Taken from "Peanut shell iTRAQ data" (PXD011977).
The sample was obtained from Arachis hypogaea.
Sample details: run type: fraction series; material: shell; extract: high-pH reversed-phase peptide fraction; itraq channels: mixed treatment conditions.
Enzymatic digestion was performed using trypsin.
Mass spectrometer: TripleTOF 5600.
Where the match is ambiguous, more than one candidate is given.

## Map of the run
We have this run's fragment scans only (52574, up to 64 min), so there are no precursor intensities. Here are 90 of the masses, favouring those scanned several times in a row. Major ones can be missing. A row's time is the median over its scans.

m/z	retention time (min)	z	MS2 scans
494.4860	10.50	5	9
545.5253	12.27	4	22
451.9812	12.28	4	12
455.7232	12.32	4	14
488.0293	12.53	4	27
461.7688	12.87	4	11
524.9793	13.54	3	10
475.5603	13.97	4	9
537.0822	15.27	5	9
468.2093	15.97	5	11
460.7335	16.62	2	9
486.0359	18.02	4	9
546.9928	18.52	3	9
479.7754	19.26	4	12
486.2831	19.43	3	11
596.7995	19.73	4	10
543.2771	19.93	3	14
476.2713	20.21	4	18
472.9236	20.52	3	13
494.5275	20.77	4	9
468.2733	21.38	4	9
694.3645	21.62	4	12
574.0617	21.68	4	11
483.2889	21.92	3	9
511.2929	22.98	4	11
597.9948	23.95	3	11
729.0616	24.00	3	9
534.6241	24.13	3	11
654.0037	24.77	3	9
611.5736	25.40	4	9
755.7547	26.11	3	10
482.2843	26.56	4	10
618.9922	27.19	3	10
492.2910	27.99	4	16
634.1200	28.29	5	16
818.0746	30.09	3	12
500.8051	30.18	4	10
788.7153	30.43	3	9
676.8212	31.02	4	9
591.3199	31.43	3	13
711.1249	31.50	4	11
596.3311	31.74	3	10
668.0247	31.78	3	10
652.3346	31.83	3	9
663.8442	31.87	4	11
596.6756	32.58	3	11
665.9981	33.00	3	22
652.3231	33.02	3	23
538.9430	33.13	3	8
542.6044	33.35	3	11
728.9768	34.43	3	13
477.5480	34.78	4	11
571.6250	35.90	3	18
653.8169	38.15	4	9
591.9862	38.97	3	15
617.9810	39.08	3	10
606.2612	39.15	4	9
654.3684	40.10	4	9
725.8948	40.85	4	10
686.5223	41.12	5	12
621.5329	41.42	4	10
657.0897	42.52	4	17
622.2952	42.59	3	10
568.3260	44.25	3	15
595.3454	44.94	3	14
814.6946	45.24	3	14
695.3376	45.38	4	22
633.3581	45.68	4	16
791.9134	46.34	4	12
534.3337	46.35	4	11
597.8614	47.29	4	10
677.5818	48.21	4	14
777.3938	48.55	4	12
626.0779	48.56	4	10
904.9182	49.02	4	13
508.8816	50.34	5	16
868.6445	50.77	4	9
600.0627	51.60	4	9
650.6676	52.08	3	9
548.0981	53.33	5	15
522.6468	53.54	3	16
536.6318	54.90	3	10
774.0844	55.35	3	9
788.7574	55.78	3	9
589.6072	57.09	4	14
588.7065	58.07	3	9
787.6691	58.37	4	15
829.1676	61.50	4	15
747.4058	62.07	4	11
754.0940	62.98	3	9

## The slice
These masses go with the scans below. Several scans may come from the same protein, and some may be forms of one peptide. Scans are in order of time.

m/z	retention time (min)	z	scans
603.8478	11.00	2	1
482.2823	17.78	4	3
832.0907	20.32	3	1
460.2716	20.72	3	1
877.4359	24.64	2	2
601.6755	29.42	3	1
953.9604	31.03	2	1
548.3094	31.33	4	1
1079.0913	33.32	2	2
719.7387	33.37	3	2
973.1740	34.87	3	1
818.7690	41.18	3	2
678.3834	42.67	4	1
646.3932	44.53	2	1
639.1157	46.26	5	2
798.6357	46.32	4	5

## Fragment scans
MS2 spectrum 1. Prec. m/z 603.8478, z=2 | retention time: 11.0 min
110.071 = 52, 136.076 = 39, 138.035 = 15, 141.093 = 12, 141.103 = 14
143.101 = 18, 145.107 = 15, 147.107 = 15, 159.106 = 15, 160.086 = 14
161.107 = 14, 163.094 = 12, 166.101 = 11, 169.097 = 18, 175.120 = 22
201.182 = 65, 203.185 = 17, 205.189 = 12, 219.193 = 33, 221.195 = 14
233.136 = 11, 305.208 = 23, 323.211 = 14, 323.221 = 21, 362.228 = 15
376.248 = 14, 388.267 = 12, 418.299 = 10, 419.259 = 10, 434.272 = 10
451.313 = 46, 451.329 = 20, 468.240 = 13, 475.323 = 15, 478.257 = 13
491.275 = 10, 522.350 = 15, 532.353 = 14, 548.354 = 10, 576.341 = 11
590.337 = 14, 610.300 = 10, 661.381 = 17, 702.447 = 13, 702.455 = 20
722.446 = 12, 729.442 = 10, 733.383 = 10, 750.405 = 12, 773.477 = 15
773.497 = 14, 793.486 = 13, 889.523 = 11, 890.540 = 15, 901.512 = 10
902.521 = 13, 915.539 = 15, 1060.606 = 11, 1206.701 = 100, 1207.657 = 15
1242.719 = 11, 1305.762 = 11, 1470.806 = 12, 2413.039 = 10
Match: unassigned

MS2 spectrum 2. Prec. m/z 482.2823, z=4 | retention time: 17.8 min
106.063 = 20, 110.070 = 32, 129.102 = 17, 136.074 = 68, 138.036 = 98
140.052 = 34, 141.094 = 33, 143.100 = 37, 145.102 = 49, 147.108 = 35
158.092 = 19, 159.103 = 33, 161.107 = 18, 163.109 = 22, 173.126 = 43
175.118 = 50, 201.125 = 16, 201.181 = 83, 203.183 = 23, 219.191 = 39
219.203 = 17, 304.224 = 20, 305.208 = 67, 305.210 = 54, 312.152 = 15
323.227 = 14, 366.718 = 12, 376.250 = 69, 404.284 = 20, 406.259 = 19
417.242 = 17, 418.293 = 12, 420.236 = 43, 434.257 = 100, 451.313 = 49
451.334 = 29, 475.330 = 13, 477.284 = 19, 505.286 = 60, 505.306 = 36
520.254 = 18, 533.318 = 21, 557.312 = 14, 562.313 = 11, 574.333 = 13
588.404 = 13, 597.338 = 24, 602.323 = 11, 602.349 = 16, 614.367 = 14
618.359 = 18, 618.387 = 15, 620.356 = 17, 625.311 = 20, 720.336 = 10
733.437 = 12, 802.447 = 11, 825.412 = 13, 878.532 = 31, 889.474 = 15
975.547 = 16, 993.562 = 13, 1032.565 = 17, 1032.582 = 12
Match: [iTRAQ8plex]-EVSISLDGVRDK[iTRAQ8plex]
How sure: very high
Source protein: N-acetyltransferase domain-containing protein (Ahy_A07g031001, A0A445C2I9)
Annotation: intact tag at 305.210, a1 at 406.259, b1 at 434.257, y1 at 451.313, b2 at 533.318, y8++ at 597.338, b3-H2O at 602.349, b3 at 620.356, b4 at 733.437, b5-H2O at 802.447, y5 at 878.532, y6-H2O at 975.547, y6 at 993.562

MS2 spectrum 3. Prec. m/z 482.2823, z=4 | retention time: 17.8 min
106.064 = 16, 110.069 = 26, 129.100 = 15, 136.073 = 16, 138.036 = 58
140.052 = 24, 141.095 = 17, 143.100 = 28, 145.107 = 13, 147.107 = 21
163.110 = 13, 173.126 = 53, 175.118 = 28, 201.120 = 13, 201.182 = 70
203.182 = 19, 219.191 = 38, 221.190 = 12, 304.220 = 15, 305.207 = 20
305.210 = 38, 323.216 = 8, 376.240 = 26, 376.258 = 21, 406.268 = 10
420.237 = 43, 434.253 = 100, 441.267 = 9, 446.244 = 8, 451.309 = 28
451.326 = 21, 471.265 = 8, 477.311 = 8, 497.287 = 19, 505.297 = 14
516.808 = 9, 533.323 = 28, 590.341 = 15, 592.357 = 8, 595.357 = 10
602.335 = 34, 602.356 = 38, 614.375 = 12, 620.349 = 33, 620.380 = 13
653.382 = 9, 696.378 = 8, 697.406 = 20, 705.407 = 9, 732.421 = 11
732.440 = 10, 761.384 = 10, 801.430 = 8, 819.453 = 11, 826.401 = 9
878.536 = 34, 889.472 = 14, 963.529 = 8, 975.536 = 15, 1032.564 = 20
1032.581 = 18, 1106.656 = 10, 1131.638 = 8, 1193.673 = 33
Same precursor as scan 2 and at about the same time. Shared peaks include that scan's b1, b2, b3 and y5.
Match: [iTRAQ8plex]-EVSISLDGVRDK[iTRAQ8plex]
How sure: very high
Source protein: N-acetyltransferase domain-containing protein (Ahy_A07g031001, A0A445C2I9)
Annotation: intact tag at 305.210, b1 at 434.253, y1 at 451.326, y6++ at 497.287, b2 at 533.323, a3 at 592.357, b3-H2O at 602.335, b3 at 620.349, y10++ at 697.406, y3-NH3 at 705.407, y5 at 878.536, y6-H2O at 975.536, y7 at 1106.656, y8 at 1193.673

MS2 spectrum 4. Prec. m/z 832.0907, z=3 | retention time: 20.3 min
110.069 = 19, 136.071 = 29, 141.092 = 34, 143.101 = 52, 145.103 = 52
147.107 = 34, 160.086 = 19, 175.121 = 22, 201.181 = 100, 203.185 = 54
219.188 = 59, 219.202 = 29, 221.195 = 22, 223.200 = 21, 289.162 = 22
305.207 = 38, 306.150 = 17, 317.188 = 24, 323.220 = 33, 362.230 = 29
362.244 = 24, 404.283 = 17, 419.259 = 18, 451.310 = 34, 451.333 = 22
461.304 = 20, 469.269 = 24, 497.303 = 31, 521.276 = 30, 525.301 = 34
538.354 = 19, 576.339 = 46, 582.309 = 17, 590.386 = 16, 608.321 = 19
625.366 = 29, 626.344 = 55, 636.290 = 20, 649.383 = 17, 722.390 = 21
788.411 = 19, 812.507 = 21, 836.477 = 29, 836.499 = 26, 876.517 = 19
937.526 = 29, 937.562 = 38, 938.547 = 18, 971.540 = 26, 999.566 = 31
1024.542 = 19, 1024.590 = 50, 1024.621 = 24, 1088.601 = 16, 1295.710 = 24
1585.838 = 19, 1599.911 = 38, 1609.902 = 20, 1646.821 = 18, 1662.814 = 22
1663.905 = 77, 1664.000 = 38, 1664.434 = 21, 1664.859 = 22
Match: [iTRAQ8plex]-GYTPLYSENLDPSSQSK[iTRAQ8plex]
How sure: high
Source protein: Fe2OG dioxygenase domain-containing protein (Ahy_A01g002921, A0A445ERT9)
Annotation: b1 at 362.230, y1 at 451.310, y6++ at 469.269, a2 at 497.303, b2 at 525.301, y2 at 538.354, b3 at 626.344, y3-NH3 at 649.383, b5 at 836.477, y6 at 937.526

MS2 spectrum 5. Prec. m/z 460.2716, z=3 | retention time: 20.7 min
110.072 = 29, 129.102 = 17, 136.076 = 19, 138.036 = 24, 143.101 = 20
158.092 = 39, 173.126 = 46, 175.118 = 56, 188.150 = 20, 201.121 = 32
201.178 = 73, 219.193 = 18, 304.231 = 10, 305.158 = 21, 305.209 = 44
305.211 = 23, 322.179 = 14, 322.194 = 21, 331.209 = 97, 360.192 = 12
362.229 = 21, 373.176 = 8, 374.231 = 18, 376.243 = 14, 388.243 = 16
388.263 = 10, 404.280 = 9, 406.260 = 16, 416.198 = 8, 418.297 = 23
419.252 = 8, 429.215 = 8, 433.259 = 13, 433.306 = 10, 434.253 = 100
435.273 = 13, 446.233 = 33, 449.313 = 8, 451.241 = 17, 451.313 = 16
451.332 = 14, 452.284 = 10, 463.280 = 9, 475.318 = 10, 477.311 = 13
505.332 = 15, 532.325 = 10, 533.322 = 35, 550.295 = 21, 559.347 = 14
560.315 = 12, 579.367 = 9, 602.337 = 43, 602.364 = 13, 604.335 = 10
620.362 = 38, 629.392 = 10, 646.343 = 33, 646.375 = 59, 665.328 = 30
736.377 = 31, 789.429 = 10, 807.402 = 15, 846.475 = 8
Compared with scan 2, this peptide measures about 547.31 Da lighter. The peaks in common include that scan's b1, b2 and b3.
Match: [iTRAQ8plex]-EVSISLDGVR
How sure: very high
Source protein: N-acetyltransferase domain-containing protein (Ahy_A07g031001, A0A445C2I9)
Annotation: y1-NH3 at 158.092, y1 at 175.118, intact tag at 305.211, y3 at 331.209, a1 at 406.260, y4-NH3 at 429.215, b1 at 434.253, y4 at 446.233, a2 at 505.332, b2 at 533.322, b3-H2O at 602.337, b3 at 620.362, y6 at 646.343, y8 at 846.475

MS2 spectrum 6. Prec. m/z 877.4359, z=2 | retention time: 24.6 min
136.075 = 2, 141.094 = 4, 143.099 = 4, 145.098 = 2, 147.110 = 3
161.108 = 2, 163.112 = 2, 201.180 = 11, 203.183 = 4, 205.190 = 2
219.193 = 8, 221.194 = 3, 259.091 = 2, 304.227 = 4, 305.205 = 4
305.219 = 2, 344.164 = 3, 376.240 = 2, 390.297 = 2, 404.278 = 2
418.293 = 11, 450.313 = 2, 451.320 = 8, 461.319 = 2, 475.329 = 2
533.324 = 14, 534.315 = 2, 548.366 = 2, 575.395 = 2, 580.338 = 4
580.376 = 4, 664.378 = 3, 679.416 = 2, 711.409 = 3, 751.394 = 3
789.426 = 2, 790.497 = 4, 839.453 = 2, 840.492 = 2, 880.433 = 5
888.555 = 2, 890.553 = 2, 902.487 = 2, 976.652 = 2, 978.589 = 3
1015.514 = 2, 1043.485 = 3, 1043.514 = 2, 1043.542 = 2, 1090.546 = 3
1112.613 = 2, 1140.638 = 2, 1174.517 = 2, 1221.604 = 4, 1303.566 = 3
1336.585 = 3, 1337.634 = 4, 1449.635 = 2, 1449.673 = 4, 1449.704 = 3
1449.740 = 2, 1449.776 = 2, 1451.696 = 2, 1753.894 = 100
Match: [iTRAQ8plex]-IDMSEYMEK[iTRAQ8plex]
How sure: very high
Source protein: Clp R domain-containing protein (Ahy_B10g104581, A0A444X5V2)
Annotation: imm Y at 136.075, a1 at 390.297, b1 at 418.293, y1 at 451.320, b2 at 533.324, y3 at 711.409, b4 at 751.394, b5 at 880.433, b6 at 1043.514, y6 at 1090.546, b8 at 1303.566, y8 at 1336.585, precursor at 1753.894

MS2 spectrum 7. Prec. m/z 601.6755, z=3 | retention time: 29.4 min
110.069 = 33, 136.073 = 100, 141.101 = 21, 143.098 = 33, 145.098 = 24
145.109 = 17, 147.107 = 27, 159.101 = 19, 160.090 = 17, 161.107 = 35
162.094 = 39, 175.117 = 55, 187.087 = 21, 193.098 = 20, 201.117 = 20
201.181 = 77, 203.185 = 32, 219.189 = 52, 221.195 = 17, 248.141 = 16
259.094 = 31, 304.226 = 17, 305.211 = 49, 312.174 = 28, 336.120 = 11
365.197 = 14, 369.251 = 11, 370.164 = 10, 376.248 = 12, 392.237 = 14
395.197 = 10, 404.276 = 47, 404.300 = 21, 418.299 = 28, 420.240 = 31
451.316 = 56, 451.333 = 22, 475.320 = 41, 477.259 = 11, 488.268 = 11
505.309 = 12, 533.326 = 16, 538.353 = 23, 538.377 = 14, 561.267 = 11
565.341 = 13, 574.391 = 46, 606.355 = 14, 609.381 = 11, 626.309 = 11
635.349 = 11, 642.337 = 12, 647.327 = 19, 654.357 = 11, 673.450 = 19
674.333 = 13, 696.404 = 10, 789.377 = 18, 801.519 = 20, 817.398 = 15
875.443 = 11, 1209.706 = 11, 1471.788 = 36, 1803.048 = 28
Match: [iTRAQ8plex]-LRLPMVDLSSPDR
How sure: high
Source protein: Fe2OG dioxygenase domain-containing protein (Ahy_A01g002921, A0A445ERT9)
Annotation: y1 at 175.117, y7++ at 395.197, b1 at 418.299, y5 at 561.267, b7++ at 565.341, b2 at 574.391, y7 at 789.377

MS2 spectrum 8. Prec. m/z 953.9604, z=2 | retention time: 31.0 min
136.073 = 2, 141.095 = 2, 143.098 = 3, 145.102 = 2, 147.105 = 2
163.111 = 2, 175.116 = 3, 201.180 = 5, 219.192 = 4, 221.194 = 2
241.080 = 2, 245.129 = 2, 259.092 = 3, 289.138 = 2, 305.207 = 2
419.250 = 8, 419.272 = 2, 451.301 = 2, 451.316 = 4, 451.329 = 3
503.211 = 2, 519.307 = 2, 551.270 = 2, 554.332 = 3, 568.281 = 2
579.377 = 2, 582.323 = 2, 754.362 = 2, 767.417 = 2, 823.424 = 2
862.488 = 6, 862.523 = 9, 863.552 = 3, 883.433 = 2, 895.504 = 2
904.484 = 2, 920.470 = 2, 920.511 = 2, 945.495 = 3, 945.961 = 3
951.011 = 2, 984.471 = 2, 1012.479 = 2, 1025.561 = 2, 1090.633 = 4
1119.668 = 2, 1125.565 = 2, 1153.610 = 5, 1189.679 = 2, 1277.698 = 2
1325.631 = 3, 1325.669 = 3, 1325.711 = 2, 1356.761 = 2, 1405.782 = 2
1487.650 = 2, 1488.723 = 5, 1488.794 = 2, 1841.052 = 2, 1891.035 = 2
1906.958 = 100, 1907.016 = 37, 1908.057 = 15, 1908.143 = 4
Match: [iTRAQ8plex]-NYGDEEITIYVMR
How sure: high
Source protein: Mitochondrial glycoprotein (Ahy_A07g031283, A0A445C3F6)
Annotation: imm Y at 136.073, y1 at 175.116, y2-NH3 at 289.138, b1 at 419.250, y4-NH3 at 551.270, a2 at 554.332, y4 at 568.281, b2 at 582.323, b4 at 754.362, y7 at 895.504, y9 at 1153.610, y11 at 1325.631, y12 at 1488.723

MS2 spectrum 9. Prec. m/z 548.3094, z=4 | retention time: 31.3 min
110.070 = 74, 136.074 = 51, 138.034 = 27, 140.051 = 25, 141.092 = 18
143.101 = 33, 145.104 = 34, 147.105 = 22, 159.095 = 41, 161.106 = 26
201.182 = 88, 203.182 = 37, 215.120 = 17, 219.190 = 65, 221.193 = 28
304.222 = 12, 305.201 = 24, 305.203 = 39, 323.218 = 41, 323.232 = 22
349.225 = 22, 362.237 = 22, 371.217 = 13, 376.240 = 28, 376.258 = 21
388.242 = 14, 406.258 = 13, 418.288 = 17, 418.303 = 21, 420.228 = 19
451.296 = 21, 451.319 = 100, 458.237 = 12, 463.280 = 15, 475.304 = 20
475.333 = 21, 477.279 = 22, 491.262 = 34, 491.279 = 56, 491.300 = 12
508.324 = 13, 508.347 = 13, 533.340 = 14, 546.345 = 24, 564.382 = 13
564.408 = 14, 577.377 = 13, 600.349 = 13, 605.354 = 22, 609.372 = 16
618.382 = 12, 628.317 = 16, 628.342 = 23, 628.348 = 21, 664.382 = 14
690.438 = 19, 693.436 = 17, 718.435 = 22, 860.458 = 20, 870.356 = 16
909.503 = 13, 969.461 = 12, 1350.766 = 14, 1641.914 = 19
Match: [iTRAQ8plex]-VLYMLGDIAAGPAYK[iTRAQ8plex]
How sure: low
Source protein: Dual specificity protein phosphatase (Ahy_A08g041179, A0A445C1U7), if the peptide is right
Annotation: imm Y at 136.074, y1 at 451.319, y7++ at 491.279, y9++ at 605.354

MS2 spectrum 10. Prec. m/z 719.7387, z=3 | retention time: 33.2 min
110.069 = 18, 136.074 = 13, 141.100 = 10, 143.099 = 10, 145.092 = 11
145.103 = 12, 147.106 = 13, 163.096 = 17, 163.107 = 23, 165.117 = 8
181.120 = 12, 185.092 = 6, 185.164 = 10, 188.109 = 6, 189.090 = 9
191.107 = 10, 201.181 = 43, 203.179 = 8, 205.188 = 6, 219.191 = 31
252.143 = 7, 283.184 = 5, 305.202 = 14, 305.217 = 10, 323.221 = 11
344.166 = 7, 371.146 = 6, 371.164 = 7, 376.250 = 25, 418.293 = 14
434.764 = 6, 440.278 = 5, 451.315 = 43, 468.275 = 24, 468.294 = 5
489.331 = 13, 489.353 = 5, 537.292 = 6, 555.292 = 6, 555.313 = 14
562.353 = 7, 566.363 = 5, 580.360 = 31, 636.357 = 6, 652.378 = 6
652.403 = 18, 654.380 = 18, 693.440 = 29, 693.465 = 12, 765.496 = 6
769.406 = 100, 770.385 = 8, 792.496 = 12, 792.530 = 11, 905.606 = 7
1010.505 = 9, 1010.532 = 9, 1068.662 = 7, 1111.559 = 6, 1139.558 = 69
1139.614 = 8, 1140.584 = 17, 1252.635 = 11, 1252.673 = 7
Match: [iTRAQ8plex]-YSVDPSGEILVLEK[iTRAQ8plex]
How sure: very high
Source protein: Uncharacterized protein (Ahy_A10g046936, A0A445B100)
Annotation: imm Y at 136.074, internal-PS at 185.092, a1 at 440.278, y1 at 451.315, b1 at 468.275, b2-H2O at 537.292, b2 at 555.313, y2-H2O at 562.353, y2 at 580.360, b3-H2O at 636.357, b3 at 654.380, y3 at 693.440, b4 at 769.406, y5 at 905.606, b7 at 1010.505, a8 at 1111.559, b8 at 1139.558, b9 at 1252.635

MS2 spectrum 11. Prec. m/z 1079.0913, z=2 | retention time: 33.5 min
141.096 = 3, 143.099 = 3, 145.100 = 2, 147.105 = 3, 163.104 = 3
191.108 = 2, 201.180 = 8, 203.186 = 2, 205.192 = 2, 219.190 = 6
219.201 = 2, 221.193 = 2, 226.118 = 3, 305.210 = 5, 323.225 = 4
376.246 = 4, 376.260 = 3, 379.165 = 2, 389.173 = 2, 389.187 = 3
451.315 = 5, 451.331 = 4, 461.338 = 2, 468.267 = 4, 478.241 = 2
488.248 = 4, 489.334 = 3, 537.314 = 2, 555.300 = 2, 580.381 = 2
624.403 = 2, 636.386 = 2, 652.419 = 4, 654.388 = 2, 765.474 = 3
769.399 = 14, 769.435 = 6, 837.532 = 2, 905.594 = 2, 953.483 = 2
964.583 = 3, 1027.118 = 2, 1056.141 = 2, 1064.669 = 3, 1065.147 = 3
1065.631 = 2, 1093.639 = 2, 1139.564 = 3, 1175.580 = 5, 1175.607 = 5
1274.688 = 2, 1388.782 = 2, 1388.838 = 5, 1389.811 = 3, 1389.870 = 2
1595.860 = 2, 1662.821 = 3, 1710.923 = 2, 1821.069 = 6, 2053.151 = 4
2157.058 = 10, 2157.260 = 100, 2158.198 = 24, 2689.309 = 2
Same neutral mass as scan 10, at another charge and at about the same time. Shared peaks include that scan's b1, b2, b3, b4, b8, y1 and y5.
Match: [iTRAQ8plex]-YSVDPSGEILVLEK[iTRAQ8plex]
How sure: high
Source protein: Uncharacterized protein (Ahy_A10g046936, A0A445B100)
Annotation: intact tag at 305.210, y1 at 451.315, b1 at 468.267, b2 at 555.300, b3 at 654.388, b4 at 769.399, y5 at 905.594, b6 at 953.483, b8 at 1139.564, y10 at 1388.838

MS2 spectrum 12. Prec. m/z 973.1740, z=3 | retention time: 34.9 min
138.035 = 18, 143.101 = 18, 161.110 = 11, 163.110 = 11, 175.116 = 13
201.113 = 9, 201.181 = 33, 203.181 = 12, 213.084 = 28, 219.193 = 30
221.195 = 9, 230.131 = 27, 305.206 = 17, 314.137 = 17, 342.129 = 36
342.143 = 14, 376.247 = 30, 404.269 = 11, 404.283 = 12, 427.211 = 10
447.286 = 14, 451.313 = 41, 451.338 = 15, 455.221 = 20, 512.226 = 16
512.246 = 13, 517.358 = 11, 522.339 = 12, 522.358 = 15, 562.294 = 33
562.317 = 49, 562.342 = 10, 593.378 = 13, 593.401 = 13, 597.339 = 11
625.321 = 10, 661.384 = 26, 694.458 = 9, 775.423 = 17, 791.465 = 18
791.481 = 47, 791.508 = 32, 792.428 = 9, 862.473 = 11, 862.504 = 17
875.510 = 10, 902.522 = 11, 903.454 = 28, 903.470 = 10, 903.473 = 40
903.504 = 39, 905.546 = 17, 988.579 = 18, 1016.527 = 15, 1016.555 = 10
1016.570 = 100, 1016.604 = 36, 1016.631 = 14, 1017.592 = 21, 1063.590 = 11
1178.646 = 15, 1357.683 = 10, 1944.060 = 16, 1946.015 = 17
Match: [iTRAQ8plex]-AADVNQLPDELGLVDASNPTAAK[iTRAQ8plex]
How sure: very high
Source protein: Uncharacterized protein (Ahy_A01g003701, A0A445ETZ8)
Annotation: internal-PDE at 342.129, b1 at 376.247, b2 at 447.286, y1 at 451.313, y2 at 522.358, b3 at 562.317, y3 at 593.401, internal-PDELGL at 625.321, b4 at 661.384, b5 at 775.423, y5 at 791.481, b6 at 903.473, y6 at 905.546, b7 at 1016.570, y8 at 1063.590, y9 at 1178.646, b10 at 1357.683

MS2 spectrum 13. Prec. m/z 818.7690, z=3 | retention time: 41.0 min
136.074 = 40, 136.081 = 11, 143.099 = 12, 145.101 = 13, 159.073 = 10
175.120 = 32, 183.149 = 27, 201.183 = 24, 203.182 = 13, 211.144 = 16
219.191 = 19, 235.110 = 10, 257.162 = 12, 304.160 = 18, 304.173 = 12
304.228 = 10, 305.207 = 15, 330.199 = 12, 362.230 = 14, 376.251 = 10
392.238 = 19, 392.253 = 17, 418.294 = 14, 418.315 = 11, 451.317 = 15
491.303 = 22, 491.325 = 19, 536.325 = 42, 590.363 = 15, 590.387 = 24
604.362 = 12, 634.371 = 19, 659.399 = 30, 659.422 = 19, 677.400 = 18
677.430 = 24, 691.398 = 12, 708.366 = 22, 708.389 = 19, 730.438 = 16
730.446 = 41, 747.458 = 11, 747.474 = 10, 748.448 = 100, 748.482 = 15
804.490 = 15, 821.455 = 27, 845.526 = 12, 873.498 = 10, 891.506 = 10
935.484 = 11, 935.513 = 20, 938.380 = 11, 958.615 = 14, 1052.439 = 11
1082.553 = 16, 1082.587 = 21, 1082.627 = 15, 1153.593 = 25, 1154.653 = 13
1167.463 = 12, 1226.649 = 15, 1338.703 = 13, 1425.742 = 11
Match: [iTRAQ8plex]-ISDSALVSAAVLADRYITER
How sure: low
Source protein: Clp R domain-containing protein (Ahy_B10g104581, A0A444X5V2), if the peptide is right
Annotation: imm Y at 136.074, y1 at 175.120, y2 at 304.160, b1 at 418.294, b6-H2O at 873.498, b6 at 891.506

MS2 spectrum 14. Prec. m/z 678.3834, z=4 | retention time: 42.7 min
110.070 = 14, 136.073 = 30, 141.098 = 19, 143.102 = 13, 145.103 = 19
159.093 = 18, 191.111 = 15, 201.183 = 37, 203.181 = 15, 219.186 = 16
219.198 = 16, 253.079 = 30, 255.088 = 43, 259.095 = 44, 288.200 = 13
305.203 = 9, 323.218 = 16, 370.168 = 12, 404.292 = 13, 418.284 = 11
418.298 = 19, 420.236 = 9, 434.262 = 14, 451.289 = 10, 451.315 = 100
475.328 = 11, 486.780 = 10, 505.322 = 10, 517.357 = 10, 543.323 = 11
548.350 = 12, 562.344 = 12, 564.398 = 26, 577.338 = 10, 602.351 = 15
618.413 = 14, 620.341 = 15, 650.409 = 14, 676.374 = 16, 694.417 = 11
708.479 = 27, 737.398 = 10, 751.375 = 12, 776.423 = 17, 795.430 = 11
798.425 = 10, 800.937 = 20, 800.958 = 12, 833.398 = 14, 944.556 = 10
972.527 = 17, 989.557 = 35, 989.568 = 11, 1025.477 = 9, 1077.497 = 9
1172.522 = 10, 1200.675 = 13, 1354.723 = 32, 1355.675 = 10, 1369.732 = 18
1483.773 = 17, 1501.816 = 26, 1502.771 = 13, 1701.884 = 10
Match: [iTRAQ8plex]-RDEAPVINSTNVFAALGSLK[iTRAQ8plex]
How sure: high
Source protein: Uncharacterized protein (Ahy_B03g065576, A0A445A1Z8)
Annotation: y1 at 451.315, b6++ at 486.780, b7++ at 543.323, a2 at 548.350, y2 at 564.398, b4 at 776.423, b12++ at 800.937, a6 at 944.556, b6 at 972.527, b10-H2O at 1369.732, b11-H2O at 1483.773, b11 at 1501.816

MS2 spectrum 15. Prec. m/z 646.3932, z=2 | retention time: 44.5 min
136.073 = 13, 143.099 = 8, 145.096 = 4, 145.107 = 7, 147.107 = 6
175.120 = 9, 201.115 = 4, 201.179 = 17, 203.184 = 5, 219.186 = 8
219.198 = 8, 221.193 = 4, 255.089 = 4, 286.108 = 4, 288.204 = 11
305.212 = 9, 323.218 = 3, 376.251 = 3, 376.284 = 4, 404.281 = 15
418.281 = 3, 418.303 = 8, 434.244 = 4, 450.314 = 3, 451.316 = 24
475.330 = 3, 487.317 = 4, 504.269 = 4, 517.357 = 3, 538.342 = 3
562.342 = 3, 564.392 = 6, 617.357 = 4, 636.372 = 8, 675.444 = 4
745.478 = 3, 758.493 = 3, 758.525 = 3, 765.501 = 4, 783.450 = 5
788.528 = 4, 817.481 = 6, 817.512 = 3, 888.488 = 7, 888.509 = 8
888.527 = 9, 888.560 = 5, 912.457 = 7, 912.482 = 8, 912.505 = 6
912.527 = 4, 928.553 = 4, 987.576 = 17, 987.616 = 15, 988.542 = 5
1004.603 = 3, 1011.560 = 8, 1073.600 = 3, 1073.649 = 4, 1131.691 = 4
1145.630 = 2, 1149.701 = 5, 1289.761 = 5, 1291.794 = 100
Match: [iTRAQ8plex]-VASLLSELR
How sure: very high
Source protein: BTB domain-containing protein (Ahy_A03g012660, A0A445DTU8)
Annotation: y1 at 175.120, y2 at 288.204, intact tag at 305.212, a1 at 376.284, b1 at 404.281, y4 at 504.269, b3 at 562.342, y5 at 617.357, b4 at 675.444, b5 at 788.528, y7 at 817.481, y8 at 888.509, b7 at 1004.603, precursor at 1291.794

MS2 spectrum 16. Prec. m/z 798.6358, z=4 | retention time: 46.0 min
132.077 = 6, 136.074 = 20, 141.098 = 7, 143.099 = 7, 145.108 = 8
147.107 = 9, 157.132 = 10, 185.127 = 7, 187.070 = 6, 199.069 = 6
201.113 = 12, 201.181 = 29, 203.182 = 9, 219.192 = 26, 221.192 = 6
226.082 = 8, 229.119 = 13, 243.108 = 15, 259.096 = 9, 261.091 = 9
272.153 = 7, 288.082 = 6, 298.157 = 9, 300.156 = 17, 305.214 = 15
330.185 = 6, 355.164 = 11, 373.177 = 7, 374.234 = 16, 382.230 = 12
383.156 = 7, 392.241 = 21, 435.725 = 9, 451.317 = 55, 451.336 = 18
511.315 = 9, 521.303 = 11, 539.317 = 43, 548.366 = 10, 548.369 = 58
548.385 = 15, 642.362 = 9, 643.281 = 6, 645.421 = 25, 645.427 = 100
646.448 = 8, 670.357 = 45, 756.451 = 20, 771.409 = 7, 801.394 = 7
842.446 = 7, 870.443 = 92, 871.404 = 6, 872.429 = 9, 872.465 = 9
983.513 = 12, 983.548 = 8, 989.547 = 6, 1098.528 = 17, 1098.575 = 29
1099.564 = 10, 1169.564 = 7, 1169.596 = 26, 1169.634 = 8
Match: [iTRAQ8plex]-SFMEAIDAIDN[Deamidated]GINQYDTDQPPK[iTRAQ8plex]
How sure: low
Could also be: [iTRAQ8plex]-SFMEAIDAIDNGINQYDTDQPPK[iTRAQ8plex] isolated at M+1, very low; [iTRAQ8plex]-SFMEAIDAIDNGIN[Deamidated]QYDTDQPPK[iTRAQ8plex], very low
Deamidation and a 13C precursor both add about 1 Da.
Source protein: Uncharacterized protein (Ahy_A10g046936, A0A445B100)
Annotation under the best match: imm Y at 136.074, internal-AI-CO at 157.132, internal-AI at 185.127, internal-DA at 187.070, internal-ID at 229.119, internal-NQ at 243.108, internal-ME at 261.091, internal-DN[Deamidated]G at 288.082, internal-AID at 300.156, intact tag at 305.214, b1 at 392.241, y1 at 451.317, a2 at 511.315, b2-H2O at 521.303, b2 at 539.317, y2 at 548.369, a3 at 642.362, y3 at 645.421, b3 at 670.357, y4-NH3 at 756.451, b5 at 870.443, b6 at 983.513, y6 at 989.547, b7 at 1098.528, b8 at 1169.596

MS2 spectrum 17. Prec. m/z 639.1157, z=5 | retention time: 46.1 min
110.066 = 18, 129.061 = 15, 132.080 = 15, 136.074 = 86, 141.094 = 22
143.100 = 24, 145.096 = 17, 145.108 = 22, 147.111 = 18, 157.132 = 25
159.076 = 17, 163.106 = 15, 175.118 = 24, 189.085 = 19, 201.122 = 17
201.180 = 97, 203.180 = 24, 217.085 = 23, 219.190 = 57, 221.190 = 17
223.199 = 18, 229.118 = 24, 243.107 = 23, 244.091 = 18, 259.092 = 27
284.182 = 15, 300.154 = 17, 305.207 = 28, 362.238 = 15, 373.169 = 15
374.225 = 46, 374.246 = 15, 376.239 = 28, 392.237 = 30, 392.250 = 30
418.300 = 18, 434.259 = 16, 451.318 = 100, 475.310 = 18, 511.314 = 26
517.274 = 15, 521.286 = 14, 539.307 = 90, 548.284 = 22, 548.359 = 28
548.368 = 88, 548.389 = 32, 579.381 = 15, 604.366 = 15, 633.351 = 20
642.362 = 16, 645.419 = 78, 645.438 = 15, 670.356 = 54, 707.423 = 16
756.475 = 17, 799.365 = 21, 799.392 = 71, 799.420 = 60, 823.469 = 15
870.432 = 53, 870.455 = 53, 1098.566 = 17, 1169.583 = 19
Match: [iTRAQ8plex]-SFMEAIDAIDN[Deamidated]GINQYDTDQPPK[iTRAQ8plex]
How sure: low
Could also be: [iTRAQ8plex]-SFMEAIDAIDNGINQYDTDQPPK[iTRAQ8plex] isolated at M+1, very low; [iTRAQ8plex]-SFMEAIDAIDNGIN[Deamidated]QYDTDQPPK[iTRAQ8plex], very low
Deamidation and a 13C precursor both add about 1 Da.
Source protein: Uncharacterized protein (Ahy_A10g046936, A0A445B100)
Annotation under the best match: imm Y at 136.074, internal-AID at 300.154, b1 at 392.250, y1 at 451.318, a2 at 511.314, b2 at 539.307, y2 at 548.368, a3 at 642.362, y3 at 645.419, b3 at 670.356, b4 at 799.392, b5 at 870.432, b7 at 1098.566, b8 at 1169.583

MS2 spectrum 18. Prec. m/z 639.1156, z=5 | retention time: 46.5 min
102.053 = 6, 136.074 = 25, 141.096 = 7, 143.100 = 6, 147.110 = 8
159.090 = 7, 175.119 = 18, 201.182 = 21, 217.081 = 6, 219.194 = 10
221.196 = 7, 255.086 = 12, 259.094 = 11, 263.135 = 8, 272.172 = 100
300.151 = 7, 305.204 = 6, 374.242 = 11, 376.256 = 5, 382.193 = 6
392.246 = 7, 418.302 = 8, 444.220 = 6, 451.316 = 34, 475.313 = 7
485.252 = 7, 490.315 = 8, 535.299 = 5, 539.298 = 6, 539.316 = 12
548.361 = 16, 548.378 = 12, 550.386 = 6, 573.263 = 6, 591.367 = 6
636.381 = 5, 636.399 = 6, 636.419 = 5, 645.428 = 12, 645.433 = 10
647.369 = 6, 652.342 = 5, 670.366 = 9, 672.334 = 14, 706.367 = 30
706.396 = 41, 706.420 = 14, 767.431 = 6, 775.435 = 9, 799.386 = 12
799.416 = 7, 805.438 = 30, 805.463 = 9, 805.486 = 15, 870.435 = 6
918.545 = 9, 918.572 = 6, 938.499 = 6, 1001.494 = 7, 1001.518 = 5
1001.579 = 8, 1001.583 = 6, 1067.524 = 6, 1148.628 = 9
Match: [iTRAQ8plex]-SFMEAIDAIDN[Deamidated]GINQYDTDQPPK[iTRAQ8plex]
How sure: low
Could also be: [iTRAQ8plex]-SFMEAIDAIDNGINQYDTDQPPK[iTRAQ8plex] isolated at M+1, very low; [iTRAQ8plex]-SFMEAIDAIDNGIN[Deamidated]QYDTDQPPK[iTRAQ8plex], very low
Deamidation and a 13C precursor both add about 1 Da.
Source protein: Uncharacterized protein (Ahy_A10g046936, A0A445B100)
Annotation under the best match: imm Y at 136.074, b1 at 392.246, y1 at 451.316, b2 at 539.316, y2 at 548.378, y3 at 645.428, b3-H2O at 652.342, b3 at 670.366, b4 at 799.386, b5 at 870.435

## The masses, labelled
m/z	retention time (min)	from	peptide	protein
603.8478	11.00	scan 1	unassigned	-
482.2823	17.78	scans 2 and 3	[iTRAQ8plex]-EVSISLDGVRDK[iTRAQ8plex]	N-acetyltransferase domain-containing protein (A0A445C2I9)
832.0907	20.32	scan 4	[iTRAQ8plex]-GYTPLYSENLDPSSQSK[iTRAQ8plex]	Fe2OG dioxygenase domain-containing protein (A0A445ERT9)
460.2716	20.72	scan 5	[iTRAQ8plex]-EVSISLDGVR	N-acetyltransferase domain-containing protein (A0A445C2I9)
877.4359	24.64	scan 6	[iTRAQ8plex]-IDMSEYMEK[iTRAQ8plex]	Clp R domain-containing protein (A0A444X5V2)
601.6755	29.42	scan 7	[iTRAQ8plex]-LRLPMVDLSSPDR	Fe2OG dioxygenase domain-containing protein (A0A445ERT9)
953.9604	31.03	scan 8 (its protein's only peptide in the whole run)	[iTRAQ8plex]-NYGDEEITIYVMR	Mitochondrial glycoprotein (A0A445C3F6) (rests on one peptide)
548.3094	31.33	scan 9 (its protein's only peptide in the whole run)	[iTRAQ8plex]-VLYMLGDIAAGPAYK[iTRAQ8plex] (uncertain)	Dual specificity protein phosphatase (A0A445C1U7), if the peptide is right (rests on one peptide)
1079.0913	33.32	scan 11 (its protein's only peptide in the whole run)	[iTRAQ8plex]-YSVDPSGEILVLEK[iTRAQ8plex]	Uncharacterized protein (A0A445B100) (rests on one peptide)
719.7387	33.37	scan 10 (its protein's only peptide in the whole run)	[iTRAQ8plex]-YSVDPSGEILVLEK[iTRAQ8plex]	Uncharacterized protein (A0A445B100) (rests on one peptide)
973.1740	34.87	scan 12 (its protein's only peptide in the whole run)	[iTRAQ8plex]-AADVNQLPDELGLVDASNPTAAK[iTRAQ8plex]	Uncharacterized protein (A0A445ETZ8) (rests on one peptide)
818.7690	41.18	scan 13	[iTRAQ8plex]-ISDSALVSAAVLADRYITER (uncertain)	Clp R domain-containing protein (A0A444X5V2), if the peptide is right
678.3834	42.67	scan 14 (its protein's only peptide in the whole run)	[iTRAQ8plex]-RDEAPVINSTNVFAALGSLK[iTRAQ8plex]	Uncharacterized protein (A0A445A1Z8) (rests on one peptide)
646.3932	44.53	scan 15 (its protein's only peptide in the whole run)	[iTRAQ8plex]-VASLLSELR	BTB domain-containing protein (A0A445DTU8) (rests on one peptide)
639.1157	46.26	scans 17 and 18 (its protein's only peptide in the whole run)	[iTRAQ8plex]-SFMEAIDAIDN[Deamidated]GINQYDTDQPPK[iTRAQ8plex] (uncertain)	Uncharacterized protein (A0A445B100) (rests on one peptide)
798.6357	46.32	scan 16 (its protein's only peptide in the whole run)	[iTRAQ8plex]-SFMEAIDAIDN[Deamidated]GINQYDTDQPPK[iTRAQ8plex] (uncertain)	Uncharacterized protein (A0A445B100) (rests on one peptide)

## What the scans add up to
- Scans 2, 3 and 5: 2 peptides of N-acetyltransferase domain-containing protein (Ahy_A07g031001, A0A445C2I9). These scans cover residues 45-56 of its 218 residues.
- Scans 4 and 7: 2 peptides of Fe2OG dioxygenase domain-containing protein (Ahy_A01g002921, A0A445ERT9). These scans cover residues 5-17 and 74-90 of its 316 residues.
- Scans 10, 11, 16, 17 and 18: 2 peptides of Uncharacterized protein (Ahy_A10g046936, A0A445B100). These scans cover residues 168-190 and 259-272 of its 373 residues.